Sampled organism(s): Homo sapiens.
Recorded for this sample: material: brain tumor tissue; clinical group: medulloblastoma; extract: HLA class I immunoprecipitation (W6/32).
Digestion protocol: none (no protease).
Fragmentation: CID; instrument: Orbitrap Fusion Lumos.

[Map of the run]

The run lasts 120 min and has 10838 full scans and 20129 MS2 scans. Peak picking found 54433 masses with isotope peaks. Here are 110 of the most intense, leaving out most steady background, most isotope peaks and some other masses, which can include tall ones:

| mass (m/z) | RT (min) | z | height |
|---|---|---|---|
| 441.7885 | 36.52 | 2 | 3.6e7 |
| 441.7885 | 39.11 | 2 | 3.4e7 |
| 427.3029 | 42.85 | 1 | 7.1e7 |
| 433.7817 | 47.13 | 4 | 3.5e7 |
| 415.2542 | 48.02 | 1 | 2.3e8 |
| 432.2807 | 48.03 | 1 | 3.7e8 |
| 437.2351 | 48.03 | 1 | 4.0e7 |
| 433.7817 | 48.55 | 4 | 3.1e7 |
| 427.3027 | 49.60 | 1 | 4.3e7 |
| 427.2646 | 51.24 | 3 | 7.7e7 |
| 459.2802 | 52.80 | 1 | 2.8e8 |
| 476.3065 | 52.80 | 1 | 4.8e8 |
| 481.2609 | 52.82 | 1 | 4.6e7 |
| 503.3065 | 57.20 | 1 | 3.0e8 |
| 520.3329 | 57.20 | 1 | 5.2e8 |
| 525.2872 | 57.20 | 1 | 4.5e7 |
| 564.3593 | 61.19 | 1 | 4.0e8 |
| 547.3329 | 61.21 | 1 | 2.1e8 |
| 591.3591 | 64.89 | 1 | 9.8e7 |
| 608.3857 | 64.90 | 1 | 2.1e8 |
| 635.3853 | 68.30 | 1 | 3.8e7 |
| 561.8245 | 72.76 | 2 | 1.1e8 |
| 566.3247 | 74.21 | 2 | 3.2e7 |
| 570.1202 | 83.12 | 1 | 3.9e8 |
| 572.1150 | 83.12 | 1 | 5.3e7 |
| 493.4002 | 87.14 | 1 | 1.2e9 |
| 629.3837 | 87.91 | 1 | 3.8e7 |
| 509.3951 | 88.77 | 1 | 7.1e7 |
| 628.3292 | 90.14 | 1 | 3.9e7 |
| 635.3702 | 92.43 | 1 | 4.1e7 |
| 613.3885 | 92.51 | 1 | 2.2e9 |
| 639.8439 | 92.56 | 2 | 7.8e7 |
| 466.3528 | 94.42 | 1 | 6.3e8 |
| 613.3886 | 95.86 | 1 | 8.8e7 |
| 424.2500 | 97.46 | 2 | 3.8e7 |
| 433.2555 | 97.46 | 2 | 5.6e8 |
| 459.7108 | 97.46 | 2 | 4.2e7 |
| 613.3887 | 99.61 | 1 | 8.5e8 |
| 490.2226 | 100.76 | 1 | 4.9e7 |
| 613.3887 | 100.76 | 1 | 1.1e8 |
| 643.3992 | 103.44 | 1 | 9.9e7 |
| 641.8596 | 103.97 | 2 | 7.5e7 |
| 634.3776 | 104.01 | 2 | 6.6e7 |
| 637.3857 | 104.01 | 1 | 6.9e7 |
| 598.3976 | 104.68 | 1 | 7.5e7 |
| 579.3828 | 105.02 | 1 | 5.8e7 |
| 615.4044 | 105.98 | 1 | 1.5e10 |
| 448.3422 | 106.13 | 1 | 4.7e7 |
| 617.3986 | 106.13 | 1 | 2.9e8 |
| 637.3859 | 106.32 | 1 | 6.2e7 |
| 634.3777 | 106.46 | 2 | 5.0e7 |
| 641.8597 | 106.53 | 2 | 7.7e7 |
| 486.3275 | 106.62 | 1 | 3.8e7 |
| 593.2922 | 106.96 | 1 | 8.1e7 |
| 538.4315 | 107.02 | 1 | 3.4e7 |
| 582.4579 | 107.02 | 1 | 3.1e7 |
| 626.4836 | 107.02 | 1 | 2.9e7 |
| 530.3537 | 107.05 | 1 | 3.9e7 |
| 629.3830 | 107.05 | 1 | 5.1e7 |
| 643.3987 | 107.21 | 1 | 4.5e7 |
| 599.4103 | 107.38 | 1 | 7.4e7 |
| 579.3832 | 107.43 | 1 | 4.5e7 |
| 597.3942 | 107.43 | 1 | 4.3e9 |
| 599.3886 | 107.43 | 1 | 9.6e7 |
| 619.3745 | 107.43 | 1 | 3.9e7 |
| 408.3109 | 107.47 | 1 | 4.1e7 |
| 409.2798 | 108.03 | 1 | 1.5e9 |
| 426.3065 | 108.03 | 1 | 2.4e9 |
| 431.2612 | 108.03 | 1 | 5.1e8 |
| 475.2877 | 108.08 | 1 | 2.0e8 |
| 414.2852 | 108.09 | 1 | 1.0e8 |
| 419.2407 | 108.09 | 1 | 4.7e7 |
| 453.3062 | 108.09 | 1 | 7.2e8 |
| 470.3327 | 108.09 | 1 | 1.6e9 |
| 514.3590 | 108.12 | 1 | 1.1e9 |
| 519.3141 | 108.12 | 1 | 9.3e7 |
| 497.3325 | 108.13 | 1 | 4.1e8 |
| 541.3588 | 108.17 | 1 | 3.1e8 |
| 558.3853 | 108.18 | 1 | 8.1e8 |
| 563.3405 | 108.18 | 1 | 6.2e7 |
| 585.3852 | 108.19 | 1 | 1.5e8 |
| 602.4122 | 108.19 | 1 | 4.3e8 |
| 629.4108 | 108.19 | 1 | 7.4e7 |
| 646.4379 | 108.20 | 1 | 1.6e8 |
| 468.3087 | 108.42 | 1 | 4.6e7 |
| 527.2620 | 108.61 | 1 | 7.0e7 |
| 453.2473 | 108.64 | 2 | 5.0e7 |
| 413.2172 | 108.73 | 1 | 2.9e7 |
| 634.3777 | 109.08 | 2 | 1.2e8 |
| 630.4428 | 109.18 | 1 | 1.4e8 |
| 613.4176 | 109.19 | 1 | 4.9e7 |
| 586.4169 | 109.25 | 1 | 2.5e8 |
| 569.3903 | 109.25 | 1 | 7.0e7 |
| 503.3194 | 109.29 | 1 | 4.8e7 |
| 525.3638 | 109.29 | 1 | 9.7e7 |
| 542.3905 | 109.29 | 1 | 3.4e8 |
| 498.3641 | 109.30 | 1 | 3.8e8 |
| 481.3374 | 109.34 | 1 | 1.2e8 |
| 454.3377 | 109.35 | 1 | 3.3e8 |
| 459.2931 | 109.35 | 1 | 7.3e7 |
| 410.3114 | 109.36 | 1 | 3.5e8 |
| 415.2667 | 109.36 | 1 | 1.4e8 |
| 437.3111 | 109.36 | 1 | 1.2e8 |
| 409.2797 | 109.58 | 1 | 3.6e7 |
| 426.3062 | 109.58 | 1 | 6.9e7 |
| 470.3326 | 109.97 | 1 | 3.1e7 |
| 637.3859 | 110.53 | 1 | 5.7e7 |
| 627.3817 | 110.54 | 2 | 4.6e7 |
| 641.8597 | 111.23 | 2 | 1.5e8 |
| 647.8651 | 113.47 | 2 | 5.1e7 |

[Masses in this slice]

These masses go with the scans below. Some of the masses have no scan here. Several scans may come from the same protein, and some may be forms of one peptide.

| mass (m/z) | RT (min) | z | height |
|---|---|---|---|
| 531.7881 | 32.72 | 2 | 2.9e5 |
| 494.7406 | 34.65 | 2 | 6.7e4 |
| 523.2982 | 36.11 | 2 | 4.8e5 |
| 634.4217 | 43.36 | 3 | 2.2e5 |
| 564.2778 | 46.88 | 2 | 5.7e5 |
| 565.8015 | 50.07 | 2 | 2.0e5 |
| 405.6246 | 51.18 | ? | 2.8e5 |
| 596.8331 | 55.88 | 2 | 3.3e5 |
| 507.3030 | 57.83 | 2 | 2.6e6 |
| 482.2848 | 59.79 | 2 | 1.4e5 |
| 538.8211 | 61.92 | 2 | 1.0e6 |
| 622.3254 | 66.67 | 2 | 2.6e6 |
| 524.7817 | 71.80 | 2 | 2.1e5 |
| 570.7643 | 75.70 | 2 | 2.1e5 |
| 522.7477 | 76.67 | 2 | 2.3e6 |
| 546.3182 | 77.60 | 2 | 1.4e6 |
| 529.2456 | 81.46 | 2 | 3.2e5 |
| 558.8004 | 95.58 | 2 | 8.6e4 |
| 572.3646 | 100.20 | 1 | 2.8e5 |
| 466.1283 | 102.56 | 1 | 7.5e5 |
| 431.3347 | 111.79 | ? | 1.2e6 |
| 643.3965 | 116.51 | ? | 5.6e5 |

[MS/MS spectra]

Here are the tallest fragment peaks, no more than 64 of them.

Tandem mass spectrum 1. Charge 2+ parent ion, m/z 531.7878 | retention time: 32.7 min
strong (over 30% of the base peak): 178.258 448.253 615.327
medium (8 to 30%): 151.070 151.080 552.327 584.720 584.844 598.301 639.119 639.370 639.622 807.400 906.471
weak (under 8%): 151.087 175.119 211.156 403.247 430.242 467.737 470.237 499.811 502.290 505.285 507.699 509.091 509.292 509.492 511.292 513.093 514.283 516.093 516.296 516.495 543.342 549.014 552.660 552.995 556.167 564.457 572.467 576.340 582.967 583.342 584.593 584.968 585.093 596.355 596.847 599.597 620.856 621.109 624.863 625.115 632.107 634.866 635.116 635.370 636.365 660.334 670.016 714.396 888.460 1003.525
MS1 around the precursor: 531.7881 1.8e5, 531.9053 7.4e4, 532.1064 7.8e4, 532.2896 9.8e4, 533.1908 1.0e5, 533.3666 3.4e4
Best match: no peptide assigned

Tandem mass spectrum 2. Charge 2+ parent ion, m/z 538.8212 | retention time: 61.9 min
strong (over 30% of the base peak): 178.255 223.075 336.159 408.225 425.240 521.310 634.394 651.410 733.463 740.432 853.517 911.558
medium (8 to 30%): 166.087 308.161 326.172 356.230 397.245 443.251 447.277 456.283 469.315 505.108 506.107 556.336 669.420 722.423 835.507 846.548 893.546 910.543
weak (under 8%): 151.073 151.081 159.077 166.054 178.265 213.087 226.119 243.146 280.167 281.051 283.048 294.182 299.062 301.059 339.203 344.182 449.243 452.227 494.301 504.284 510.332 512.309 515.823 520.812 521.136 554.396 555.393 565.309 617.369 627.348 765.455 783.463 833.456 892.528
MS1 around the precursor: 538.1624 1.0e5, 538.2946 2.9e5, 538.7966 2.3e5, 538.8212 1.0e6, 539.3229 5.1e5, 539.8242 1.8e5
Best match: ETIVIINKF - very high
From: RING finger protein 145 (RNF145, Q96MT1)
Identified fragments: 425.240: b4-H2O, 521.310: y4, 634.394: y5, 911.558: b8, 408.225: y3, 651.410: b6-H2O, 733.463: y6, 893.546: b8-H2O, 326.172: b3-H2O, 356.230: INK internal, 456.283: b8^2, 166.087: y1, 556.336: b5, 469.315: IINK internal, 669.420: b6, 443.251: b4, 447.277: b8-H2O^2, 846.548: y7, 783.463: b7, 243.146: NK internal, 344.182: b3, 294.182: y2, 765.455: b7-H2O, 504.284: y4-NH3, 213.087: b2-H2O, 617.369: y5-NH3

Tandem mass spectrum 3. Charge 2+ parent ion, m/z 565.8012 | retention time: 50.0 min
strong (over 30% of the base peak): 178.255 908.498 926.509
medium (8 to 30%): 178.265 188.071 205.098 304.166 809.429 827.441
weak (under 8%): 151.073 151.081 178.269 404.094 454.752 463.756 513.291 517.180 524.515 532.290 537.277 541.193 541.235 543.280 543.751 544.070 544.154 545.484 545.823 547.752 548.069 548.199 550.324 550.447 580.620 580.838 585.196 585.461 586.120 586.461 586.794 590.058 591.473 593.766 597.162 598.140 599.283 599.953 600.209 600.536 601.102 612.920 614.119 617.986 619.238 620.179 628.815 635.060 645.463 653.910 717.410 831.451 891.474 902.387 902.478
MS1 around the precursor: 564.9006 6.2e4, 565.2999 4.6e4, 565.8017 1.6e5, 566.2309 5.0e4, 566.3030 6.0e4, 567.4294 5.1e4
Best match: EVANGRSLVW - very high
From: tRNA-splicing endonuclease subunit Sen34 (TSEN34, Q9BSV6)
Identified fragments: 926.509: b9, 908.498: b9-H2O, 205.098: y1, 809.429: b8-H2O, 304.166: y2, 827.441: b8, 902.478: y8, 463.756: b9^2, 717.410: y6, 831.451: y7, 454.752: b9-H2O^2

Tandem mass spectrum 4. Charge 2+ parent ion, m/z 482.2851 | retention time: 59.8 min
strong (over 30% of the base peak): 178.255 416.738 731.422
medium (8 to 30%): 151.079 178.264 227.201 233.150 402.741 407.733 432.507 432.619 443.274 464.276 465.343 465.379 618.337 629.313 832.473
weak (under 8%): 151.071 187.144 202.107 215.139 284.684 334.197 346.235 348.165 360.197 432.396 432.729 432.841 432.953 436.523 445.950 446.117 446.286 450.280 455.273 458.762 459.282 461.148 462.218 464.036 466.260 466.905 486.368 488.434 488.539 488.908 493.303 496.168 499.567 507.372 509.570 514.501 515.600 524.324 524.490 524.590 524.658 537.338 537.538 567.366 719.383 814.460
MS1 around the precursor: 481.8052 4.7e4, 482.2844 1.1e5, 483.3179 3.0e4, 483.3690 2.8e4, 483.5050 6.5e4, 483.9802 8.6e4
Best match: GRTGVFITL - high
From: Receptor-type tyrosine-protein phosphatase S (PTPRS, Q13332) (or a close relative)
Identified fragments: 731.422: b7, 416.738: b8^2, 233.150: y2, 832.473: b8, 407.733: b8-H2O^2, 618.337: b6, 493.303: y4, 814.460: b8-H2O, 215.139: y2-H2O, 346.235: y3

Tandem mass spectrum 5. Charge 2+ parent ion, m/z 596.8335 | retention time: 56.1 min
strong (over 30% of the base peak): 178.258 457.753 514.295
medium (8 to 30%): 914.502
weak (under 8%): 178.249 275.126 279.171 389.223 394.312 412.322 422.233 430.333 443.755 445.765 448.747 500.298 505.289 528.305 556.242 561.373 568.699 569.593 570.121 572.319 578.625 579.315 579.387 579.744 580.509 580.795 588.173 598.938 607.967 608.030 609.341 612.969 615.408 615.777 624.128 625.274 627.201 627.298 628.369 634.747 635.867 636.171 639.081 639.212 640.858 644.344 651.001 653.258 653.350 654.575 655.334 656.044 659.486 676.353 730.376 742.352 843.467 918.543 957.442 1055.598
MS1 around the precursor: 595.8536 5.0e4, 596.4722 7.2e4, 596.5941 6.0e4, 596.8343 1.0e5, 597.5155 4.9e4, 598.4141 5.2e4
Best match: HHREGLLAIF - very high
From: Catenin beta-1 (CTNNB1, P35222) (or a close relative)
Identified fragments: 514.295: b9^2, 457.753: b8^2, 914.502: b8, 918.543: y8, 528.305: y9^2, 422.233: b7^2, 1055.598: y9, 505.289: b9-H2O^2, 730.376: b6, 448.747: b8-H2O^2, 843.467: b7, 275.126: b2, 279.171: y2

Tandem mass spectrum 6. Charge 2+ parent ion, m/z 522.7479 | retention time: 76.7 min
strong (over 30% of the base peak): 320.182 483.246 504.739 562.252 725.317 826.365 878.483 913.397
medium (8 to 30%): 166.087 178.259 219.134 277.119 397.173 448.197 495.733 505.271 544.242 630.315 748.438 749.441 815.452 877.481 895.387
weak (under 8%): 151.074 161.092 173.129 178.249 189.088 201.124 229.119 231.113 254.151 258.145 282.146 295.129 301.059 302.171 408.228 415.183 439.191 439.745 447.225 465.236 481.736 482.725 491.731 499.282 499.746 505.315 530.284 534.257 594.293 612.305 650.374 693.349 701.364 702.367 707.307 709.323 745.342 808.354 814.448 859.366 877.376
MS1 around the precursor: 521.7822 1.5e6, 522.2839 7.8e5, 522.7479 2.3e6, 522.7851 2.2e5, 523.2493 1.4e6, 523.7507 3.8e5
Best match: EGIDFYTSI - very high
From: Heat shock cognate 71 kDa protein (HSPA8, P11142) (or a close relative)
Identified fragments: 483.246: y4, 562.252: b5, 725.317: b6, 320.182: y3, 826.365: b7, 913.397: b8, 544.242: b5-H2O, 219.134: y2, 895.387: b8-H2O, 397.173: b4-H2O, 630.315: y5, 415.183: b4, 707.307: b6-H2O, 808.354: b7-H2O, 465.236: y4-H2O, 189.088: TS internal, 201.124: y2-H2O, 612.305: y5-H2O, 302.171: y3-H2O, 745.342: y6, 534.257: a5, 282.146: b3-H2O, 161.092: TS-CO internal
Likely also present: DLIGHIVEF (2+), giving 166.087: y1, 229.119: b2, 295.129: y2, 701.364: y6, 748.438: b7, 814.448: y7, 877.481: b8

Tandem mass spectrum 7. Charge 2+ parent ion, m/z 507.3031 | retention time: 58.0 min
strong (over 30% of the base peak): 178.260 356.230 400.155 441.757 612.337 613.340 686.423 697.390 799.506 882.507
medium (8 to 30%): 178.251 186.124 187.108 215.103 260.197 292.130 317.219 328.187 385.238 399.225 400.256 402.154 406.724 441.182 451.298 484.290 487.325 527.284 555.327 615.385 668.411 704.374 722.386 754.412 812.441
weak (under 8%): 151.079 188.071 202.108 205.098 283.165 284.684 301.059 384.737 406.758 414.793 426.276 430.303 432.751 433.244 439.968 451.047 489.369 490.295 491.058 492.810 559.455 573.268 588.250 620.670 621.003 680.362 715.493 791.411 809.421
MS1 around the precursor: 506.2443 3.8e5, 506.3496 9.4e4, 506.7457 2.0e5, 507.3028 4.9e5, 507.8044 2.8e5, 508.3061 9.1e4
Best match: DVIAQGIGKL - very high
From: Large ribosomal subunit protein P2 (RPLP2, P05387)
Identified fragments: 441.757: b9^2, 882.507: b9, 697.390: b7, 799.506: y8, 686.423: y7, 356.230: GIGK internal, 527.284: b5, 187.108: a2, 317.219: y3, 328.187: b3, 215.103: b2, 754.412: b8, 487.325: y5, 399.225: b4, 186.124: GK internal, 400.256: y8^2, 615.385: y6, 260.197: y2, 432.751: b9-H2O^2, 433.244: b9-NH3^2, 680.362: b7-NH3, 430.303: y4

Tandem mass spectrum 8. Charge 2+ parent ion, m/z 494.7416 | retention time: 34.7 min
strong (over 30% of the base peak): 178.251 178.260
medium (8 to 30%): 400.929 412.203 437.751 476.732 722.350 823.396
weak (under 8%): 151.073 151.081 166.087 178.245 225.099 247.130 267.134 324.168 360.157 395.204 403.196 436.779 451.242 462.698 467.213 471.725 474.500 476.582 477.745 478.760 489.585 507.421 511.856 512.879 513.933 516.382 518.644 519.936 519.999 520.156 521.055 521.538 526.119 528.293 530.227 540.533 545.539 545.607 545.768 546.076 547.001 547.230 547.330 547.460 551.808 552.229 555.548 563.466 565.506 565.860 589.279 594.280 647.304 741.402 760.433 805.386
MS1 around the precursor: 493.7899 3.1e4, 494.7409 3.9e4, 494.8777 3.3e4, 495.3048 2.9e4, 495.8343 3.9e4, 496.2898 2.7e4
Best match: SHVAPTETF - very high
From: Ceruloplasmin (CP, P00450)
Identified fragments: 823.396: b8, 722.350: b7, 412.203: b8^2, 395.204: b4, 267.134: y2, 166.087: y1, 594.280: y5, 324.168: b3, 225.099: b2, 403.196: b8-H2O^2, 805.386: b8-H2O, 647.304: y6-H2O

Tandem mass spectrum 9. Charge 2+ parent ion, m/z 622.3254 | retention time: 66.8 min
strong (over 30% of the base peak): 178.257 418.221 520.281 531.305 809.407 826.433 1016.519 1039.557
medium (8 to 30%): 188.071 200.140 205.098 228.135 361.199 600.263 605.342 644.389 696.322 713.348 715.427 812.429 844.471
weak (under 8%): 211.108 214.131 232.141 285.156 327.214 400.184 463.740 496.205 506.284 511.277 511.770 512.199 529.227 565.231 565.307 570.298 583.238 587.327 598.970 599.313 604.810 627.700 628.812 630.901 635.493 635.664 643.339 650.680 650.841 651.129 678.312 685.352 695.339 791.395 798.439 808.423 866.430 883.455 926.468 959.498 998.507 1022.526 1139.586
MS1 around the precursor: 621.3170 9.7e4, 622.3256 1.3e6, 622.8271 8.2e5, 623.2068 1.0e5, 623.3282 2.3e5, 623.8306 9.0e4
Best match: NIGDEALIGRW - very high
From: Melanoma-associated antigen D4 (MAGED4, Q96JG8)
Identified fragments: 1016.519: y9, 418.221: y3, 1039.557: b10, 531.305: y4, 809.407: b8-NH3, 520.281: b10^2, 826.433: b8, 644.389: y5, 696.322: b7-NH3, 200.140: a2, 715.427: y6, 713.348: b7, 361.199: y2, 844.471: y7, 205.098: y1, 228.135: b2, 600.263: b6, 583.238: b6-NH3, 529.227: b5, 883.455: b9, 959.498: y8, 866.430: b9-NH3, 511.770: b10-NH3^2, 565.307: y10^2, 808.423: b8-H2O, 998.507: y9-H2O, 400.184: b4, 511.277: b10-H2O^2, 695.339: b7-H2O, 512.199: b5-NH3, 798.439: a8, 214.131: GR internal, 685.352: a7, 1022.526: b10-NH3, 285.156: b3, 211.108: b2-NH3, 327.214: IGR internal

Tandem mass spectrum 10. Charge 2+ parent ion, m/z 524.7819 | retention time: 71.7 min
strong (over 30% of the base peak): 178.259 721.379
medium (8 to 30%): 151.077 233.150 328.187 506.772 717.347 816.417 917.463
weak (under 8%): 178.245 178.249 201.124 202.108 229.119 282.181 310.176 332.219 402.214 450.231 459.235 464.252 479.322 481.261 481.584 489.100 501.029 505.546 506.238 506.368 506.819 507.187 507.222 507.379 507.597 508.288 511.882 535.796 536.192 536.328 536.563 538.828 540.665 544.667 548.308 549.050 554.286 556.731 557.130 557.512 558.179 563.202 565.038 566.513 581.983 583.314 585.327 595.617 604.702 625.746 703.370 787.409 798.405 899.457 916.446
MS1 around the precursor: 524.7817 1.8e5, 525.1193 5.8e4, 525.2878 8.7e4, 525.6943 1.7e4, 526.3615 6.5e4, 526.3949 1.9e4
Best match: EVVPEYVTL - very high
From: Protein disulfide-isomerase TMX3 (TMX3, Q96JJ7)
Identified fragments: 721.379: y6, 816.417: b7, 233.150: y2, 917.463: b8, 328.187: b3, 717.347: b6, 310.176: b3-H2O, 899.457: b8-H2O, 332.219: y3, 229.119: b2, 703.370: y6-H2O, 201.124: a2, 554.286: b5, 798.405: b7-H2O

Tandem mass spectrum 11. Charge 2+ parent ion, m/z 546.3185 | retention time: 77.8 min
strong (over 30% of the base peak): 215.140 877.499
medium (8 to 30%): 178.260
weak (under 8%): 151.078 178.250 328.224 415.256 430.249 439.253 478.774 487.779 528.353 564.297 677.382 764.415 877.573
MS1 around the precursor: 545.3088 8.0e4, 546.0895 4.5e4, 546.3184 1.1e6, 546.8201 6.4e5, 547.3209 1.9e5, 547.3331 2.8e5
Best match: M(+15.99)RLFLSLPV - very high
From: Apolipoprotein C-I (APOC1, P02654)
Identified fragments: 877.499: b7, 215.140: y2, 764.415: b6, 487.779: b8^2, 677.382: b5, 328.224: y3, 439.253: b7^2, 415.256: y4, 564.297: b4, 478.774: b8-H2O^2, 430.249: b7-H2O^2

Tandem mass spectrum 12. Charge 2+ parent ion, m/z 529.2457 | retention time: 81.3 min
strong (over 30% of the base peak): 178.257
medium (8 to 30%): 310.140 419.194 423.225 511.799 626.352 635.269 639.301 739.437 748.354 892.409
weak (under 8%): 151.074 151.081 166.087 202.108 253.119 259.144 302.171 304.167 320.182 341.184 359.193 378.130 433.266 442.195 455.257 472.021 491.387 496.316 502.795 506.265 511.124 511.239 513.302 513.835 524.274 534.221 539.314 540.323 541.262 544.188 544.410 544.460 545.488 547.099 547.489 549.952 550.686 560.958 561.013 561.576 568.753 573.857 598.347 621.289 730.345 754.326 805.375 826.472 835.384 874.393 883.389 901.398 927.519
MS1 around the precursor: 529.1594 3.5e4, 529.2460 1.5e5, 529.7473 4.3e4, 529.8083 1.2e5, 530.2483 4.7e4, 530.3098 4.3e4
Best match: GVFDDTLGSF - very high
From: AT-rich interactive domain-containing protein 2 (ARID2, Q68CP9)
Identified fragments: 748.354: b7, 639.301: y6, 635.269: b6, 310.140: y3, 419.194: b4, 423.225: y4, 892.409: b9, 883.389: y8-H2O, 534.221: b5, 378.130: FDD internal, 754.326: y7, 506.265: y5-H2O, 166.087: y1, 359.193: TLGS internal, 874.393: b9-H2O, 901.398: y8, 304.167: b3, 524.274: y5, 805.375: b8, 253.119: y2, 730.345: b7-H2O, 621.289: y6-H2O
Likely also present: EVIGQVLSTL (2+), giving 320.182: y3, 433.266: y4, 626.352: b6, 739.437: b7, 826.472: b8, 927.519: b9

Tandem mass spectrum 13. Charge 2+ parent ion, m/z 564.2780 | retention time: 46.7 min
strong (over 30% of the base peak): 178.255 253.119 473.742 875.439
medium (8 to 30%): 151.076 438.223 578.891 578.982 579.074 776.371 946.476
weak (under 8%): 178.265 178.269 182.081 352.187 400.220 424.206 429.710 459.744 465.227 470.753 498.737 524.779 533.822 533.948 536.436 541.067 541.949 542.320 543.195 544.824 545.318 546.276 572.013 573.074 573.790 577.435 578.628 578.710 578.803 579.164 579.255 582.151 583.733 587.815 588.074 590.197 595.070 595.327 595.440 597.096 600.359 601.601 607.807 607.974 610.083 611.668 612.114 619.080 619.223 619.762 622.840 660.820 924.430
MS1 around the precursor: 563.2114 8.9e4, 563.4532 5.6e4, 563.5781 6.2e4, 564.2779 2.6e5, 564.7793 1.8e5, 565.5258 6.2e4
Best match: NHQDPLAVAY - high
From: 5'-AMP-activated protein kinase catalytic subunit alpha-1 (PRKAA1, Q13131)
Identified fragments: 473.742: b9^2, 875.439: b8, 253.119: y2, 438.223: b8^2, 776.371: b7, 946.476: b9, 182.081: y1, 352.187: y3, 465.227: b9-NH3^2, 429.710: b8-NH3^2

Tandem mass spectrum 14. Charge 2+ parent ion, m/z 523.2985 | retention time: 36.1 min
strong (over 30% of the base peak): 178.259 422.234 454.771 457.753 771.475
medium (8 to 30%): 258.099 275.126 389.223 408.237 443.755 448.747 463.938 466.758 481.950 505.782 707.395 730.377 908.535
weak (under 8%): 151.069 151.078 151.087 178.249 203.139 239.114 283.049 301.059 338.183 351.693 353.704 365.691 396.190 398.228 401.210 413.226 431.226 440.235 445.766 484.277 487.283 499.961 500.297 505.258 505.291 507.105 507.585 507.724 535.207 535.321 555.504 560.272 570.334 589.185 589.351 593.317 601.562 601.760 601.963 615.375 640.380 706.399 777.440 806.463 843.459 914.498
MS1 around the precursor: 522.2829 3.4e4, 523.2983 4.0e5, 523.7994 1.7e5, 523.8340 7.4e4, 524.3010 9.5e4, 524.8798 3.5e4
Relative to scan 5, this peptide measures about 147.07 Da lighter. Recurring here: scan 5's b2, b6, b7, b7^2, b8 and b8^2. Shifted by that mass, divided by the ion's charge: scan 5's y8 to 771.475 (y7 here), y9 to 908.535 (y8 here), y9^2 to 454.771 (y8^2 here).
Best match: HHREGLLAI - very high
From: Catenin beta-1 (CTNNB1, P35222) (or a close relative)
Identified fragments: 457.753: b8^2, 454.771: y8^2, 422.234: b7^2, 771.475: y7, 908.535: y8, 275.126: b2, 448.747: b8-H2O^2, 730.377: b6, 365.691: b6^2, 843.459: b7, 413.226: b7-H2O^2, 431.226: b3, 914.498: b8, 445.766: y8-H2O^2, 560.272: b4, 203.139: y2, 615.375: y6

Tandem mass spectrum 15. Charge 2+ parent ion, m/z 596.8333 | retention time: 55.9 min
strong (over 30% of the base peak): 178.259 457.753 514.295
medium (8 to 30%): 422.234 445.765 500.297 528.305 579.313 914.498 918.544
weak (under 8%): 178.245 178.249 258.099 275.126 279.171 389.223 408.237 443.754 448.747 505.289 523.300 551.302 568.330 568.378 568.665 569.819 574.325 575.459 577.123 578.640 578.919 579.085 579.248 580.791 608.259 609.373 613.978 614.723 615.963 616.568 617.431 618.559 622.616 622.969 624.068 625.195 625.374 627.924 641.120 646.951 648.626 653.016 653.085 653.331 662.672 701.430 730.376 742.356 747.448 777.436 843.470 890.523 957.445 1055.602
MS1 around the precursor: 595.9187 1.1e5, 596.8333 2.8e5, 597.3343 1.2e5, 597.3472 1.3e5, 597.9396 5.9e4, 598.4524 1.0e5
Same precursor as scan 5 and at about the same time. The peaks in common include scan 5's b7^2, b8, b8^2, b9^2, y2, y8, y9 and y9^2.
Best match: HHREGLLAIF - very high
From: Catenin beta-1 (CTNNB1, P35222) (or a close relative)
Identified fragments: 514.295: b9^2, 457.753: b8^2, 528.305: y9^2, 914.498: b8, 918.544: y8, 422.234: b7^2, 448.747: b8-H2O^2, 1055.602: y9, 275.126: b2, 505.289: b9-H2O^2, 730.376: b6, 279.171: y2

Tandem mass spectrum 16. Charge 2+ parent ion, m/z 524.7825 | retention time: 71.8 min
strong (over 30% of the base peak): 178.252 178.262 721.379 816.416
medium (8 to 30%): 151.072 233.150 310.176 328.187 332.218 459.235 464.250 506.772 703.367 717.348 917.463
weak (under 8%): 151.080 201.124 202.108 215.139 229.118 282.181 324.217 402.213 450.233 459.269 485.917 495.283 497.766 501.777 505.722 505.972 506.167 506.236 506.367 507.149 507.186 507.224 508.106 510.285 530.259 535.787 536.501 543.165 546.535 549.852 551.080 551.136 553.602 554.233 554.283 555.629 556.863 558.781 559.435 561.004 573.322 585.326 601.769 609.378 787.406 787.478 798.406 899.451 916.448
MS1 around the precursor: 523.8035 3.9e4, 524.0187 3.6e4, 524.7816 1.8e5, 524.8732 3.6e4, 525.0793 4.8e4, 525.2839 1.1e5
Same precursor as scan 10 and at about the same time. Recurring here: scan 10's b3, b5, b6, b7, b8, y2, y3 and y6.
Best match: EVVPEYVTL - very high
From: Protein disulfide-isomerase TMX3 (TMX3, Q96JJ7)
Identified fragments: 721.379: y6, 816.416: b7, 233.150: y2, 917.463: b8, 717.348: b6, 328.187: b3, 310.176: b3-H2O, 332.218: y3, 703.367: y6-H2O, 229.118: b2, 899.451: b8-H2O, 798.406: b7-H2O, 554.283: b5, 215.139: y2-H2O, 201.124: a2, 495.283: y4

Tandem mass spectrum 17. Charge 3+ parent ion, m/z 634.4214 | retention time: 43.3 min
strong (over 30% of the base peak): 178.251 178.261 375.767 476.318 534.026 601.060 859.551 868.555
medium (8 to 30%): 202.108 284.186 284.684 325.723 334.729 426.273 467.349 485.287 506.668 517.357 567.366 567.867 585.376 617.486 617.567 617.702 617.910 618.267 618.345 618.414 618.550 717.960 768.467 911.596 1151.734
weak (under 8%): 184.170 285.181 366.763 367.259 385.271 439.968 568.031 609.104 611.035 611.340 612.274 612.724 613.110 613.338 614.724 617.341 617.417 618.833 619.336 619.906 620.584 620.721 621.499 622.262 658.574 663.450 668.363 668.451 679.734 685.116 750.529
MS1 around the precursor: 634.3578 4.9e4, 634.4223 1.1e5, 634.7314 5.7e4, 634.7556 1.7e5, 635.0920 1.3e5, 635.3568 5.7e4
Best match: no confident match

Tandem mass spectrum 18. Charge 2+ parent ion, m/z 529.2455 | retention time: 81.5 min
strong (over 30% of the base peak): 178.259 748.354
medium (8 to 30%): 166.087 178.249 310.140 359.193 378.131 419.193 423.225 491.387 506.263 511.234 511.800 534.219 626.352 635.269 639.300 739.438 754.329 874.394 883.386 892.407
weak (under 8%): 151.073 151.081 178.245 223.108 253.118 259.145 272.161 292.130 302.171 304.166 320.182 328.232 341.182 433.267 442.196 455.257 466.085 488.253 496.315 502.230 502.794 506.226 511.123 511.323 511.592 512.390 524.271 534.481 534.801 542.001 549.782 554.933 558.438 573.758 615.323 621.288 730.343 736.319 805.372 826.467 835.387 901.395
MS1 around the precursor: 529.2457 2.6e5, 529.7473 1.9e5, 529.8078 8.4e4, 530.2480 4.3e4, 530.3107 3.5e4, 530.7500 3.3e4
The same precursor as scan 12 and at about the same time. Shared peaks include scan 12's y1, y2, y3, y4, y5, y6, y7 and y8.
Best match: GVFDDTLGSF - very high
From: AT-rich interactive domain-containing protein 2 (ARID2, Q68CP9)
Identified fragments: 748.354: b7, 310.140: y3, 639.300: y6, 635.269: b6, 892.407: b9, 419.193: b4, 534.219: b5, 423.225: y4, 883.386: y8-H2O, 754.329: y7, 166.087: y1, 506.263: y5-H2O, 874.394: b9-H2O, 359.193: TLGS internal, 378.131: FDD internal, 730.343: b7-H2O, 304.166: b3, 253.118: y2, 805.372: b8, 524.271: y5, 901.395: y8, 736.319: y7-H2O, 621.288: y6-H2O, 506.226: a5, 292.130: y3-H2O, 272.161: TLG internal
Likely also present: EVIGQVLSTL (2+), giving 320.182: y3, 433.267: y4, 626.352: b6, 739.438: b7, 826.467: b8

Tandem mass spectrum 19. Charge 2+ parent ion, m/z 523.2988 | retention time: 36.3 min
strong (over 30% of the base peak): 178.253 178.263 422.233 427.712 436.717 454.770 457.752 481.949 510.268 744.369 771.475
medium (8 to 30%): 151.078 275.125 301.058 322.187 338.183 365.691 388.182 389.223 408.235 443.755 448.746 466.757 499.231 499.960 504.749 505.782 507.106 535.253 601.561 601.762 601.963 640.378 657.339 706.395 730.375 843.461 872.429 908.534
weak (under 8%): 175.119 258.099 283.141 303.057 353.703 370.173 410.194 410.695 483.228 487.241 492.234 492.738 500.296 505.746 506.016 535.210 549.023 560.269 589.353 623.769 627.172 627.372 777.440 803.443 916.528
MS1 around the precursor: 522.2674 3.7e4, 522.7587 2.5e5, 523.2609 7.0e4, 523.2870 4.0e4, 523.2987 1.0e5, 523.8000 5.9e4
The same precursor as scan 14 and at about the same time. Shared peaks include that scan's b6, b6^2, b7, b7^2, b8^2, y7, y8 and y8^2.
Best match: HHREGLLAI - very high
From: Catenin beta-1 (CTNNB1, P35222) (or a close relative)
Identified fragments: 457.752: b8^2, 454.770: y8^2, 422.233: b7^2, 771.475: y7, 908.534: y8, 275.125: b2, 448.746: b8-H2O^2, 365.691: b6^2, 843.461: b7, 730.375: b6, 560.269: b4
Likely also present: ATQSFSTFR (2+), giving 175.119: y1, 322.187: y2, 388.182: b4, 510.268: y4, 535.253: b5, 657.339: y5, 744.369: y6, 872.429: y7

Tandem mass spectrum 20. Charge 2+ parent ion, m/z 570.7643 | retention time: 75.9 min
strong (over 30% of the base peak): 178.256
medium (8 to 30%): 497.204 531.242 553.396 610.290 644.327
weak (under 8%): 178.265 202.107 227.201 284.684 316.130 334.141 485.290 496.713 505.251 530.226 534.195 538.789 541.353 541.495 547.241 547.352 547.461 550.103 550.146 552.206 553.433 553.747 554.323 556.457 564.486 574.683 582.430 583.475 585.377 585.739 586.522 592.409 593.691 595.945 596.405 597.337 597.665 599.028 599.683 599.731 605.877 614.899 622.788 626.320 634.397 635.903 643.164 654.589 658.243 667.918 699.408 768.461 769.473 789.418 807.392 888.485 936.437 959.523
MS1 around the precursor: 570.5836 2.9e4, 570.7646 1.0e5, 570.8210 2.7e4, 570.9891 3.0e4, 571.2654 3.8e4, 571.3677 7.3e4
Best match: DTSQVLYEW - very high
From: Catenin beta-1 (CTNNB1, P35222)
Identified fragments: 644.327: b6, 497.204: y3, 610.290: y4, 531.242: b5, 807.392: b7, 936.437: b8, 334.141: y2, 316.130: y2-H2O, 626.320: b6-H2O

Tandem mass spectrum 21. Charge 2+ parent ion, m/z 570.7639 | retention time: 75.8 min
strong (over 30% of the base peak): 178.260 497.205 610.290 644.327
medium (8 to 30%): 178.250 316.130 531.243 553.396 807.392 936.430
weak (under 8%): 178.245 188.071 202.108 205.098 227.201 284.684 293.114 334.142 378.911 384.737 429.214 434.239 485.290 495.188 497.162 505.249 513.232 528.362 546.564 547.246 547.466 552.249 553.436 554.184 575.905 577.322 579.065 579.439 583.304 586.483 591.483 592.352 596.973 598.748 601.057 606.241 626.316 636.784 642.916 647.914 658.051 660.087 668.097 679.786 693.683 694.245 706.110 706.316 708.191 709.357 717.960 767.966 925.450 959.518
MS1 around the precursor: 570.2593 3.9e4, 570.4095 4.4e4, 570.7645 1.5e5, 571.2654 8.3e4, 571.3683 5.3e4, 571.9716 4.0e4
The same precursor as scan 20 and at about the same time. The peaks in common include that scan's b5, b6, b7, b8, y2, y3 and y4.
Best match: DTSQVLYEW - very high
From: Catenin beta-1 (CTNNB1, P35222)
Identified fragments: 644.327: b6, 497.205: y3, 610.290: y4, 531.243: b5, 807.392: b7, 316.130: y2-H2O, 936.430: b8, 334.142: y2, 626.316: b6-H2O, 293.114: YE internal, 709.357: y5, 513.232: b5-H2O, 205.098: y1

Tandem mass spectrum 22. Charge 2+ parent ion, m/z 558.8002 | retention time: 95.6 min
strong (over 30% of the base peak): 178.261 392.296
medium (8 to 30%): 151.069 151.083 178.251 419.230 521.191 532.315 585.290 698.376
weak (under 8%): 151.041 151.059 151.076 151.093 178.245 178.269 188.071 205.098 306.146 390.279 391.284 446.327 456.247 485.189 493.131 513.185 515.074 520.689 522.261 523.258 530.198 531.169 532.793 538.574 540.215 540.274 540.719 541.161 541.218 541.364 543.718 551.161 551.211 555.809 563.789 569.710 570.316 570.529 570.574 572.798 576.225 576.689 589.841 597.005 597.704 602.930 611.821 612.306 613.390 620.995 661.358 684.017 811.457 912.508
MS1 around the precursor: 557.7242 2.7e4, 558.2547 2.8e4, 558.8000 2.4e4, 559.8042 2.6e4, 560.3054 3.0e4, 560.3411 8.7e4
Best match: DIQVELLTW - very high
From: Melanoma-associated antigen D4 (MAGED4, Q96JG8)
Identified fragments: 698.376: b6, 419.230: y3, 585.290: b5, 532.315: y4, 811.457: b7, 306.146: y2, 912.508: b8, 205.098: y1, 456.247: b4, 661.358: y5

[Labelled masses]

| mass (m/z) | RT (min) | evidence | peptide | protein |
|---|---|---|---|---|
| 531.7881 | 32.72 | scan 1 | not assigned | - |
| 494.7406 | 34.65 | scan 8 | SHVAPTETF | CP |
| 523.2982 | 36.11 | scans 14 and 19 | HHREGLLAI | CTNNB1 (or a close relative) |
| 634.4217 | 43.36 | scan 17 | not assigned | - |
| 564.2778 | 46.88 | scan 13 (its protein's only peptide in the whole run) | NHQDPLAVAY | PRKAA1 (rests on one peptide) |
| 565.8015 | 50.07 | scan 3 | EVANGRSLVW | TSEN34 |
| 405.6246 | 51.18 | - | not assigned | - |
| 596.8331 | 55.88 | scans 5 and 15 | HHREGLLAIF | CTNNB1 (or a close relative) |
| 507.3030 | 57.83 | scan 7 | DVIAQGIGKL | RPLP2 |
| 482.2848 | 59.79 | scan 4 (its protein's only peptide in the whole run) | GRTGVFITL | PTPRS (or a close relative) (rests on one peptide) |
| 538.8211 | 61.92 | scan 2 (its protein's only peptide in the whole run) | ETIVIINKF | RNF145 (rests on one peptide) |
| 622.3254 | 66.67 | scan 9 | NIGDEALIGRW | MAGED4 |
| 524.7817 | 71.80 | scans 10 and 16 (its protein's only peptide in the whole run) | EVVPEYVTL | TMX3 (rests on one peptide) |
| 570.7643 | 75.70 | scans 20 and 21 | DTSQVLYEW | CTNNB1 |
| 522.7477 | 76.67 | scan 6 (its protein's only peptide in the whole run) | EGIDFYTSI | HSPA8 (or a close relative) (rests on one peptide) |
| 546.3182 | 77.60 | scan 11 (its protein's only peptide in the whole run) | M(+15.99)RLFLSLPV | APOC1 (rests on one peptide) |
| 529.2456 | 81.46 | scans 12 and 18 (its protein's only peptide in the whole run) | GVFDDTLGSF | ARID2 (rests on one peptide) |
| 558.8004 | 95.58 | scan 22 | DIQVELLTW | MAGED4 |
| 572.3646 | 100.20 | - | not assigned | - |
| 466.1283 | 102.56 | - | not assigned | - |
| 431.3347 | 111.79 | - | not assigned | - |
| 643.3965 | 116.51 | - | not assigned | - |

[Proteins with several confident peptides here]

- Scans 5, 14, 15, 19, 20 and 21: 3 peptides of Catenin beta-1 (CTNNB1, P35222). These scans cover residues 58-66 and 223-232 of its 781 residues. 2 of the peptides could also come from a close relative.
- Scans 9 and 22: 2 peptides of Melanoma-associated antigen D4 (MAGED4, Q96JG8). These scans cover residues 637-647 and 651-659 of its 741 residues.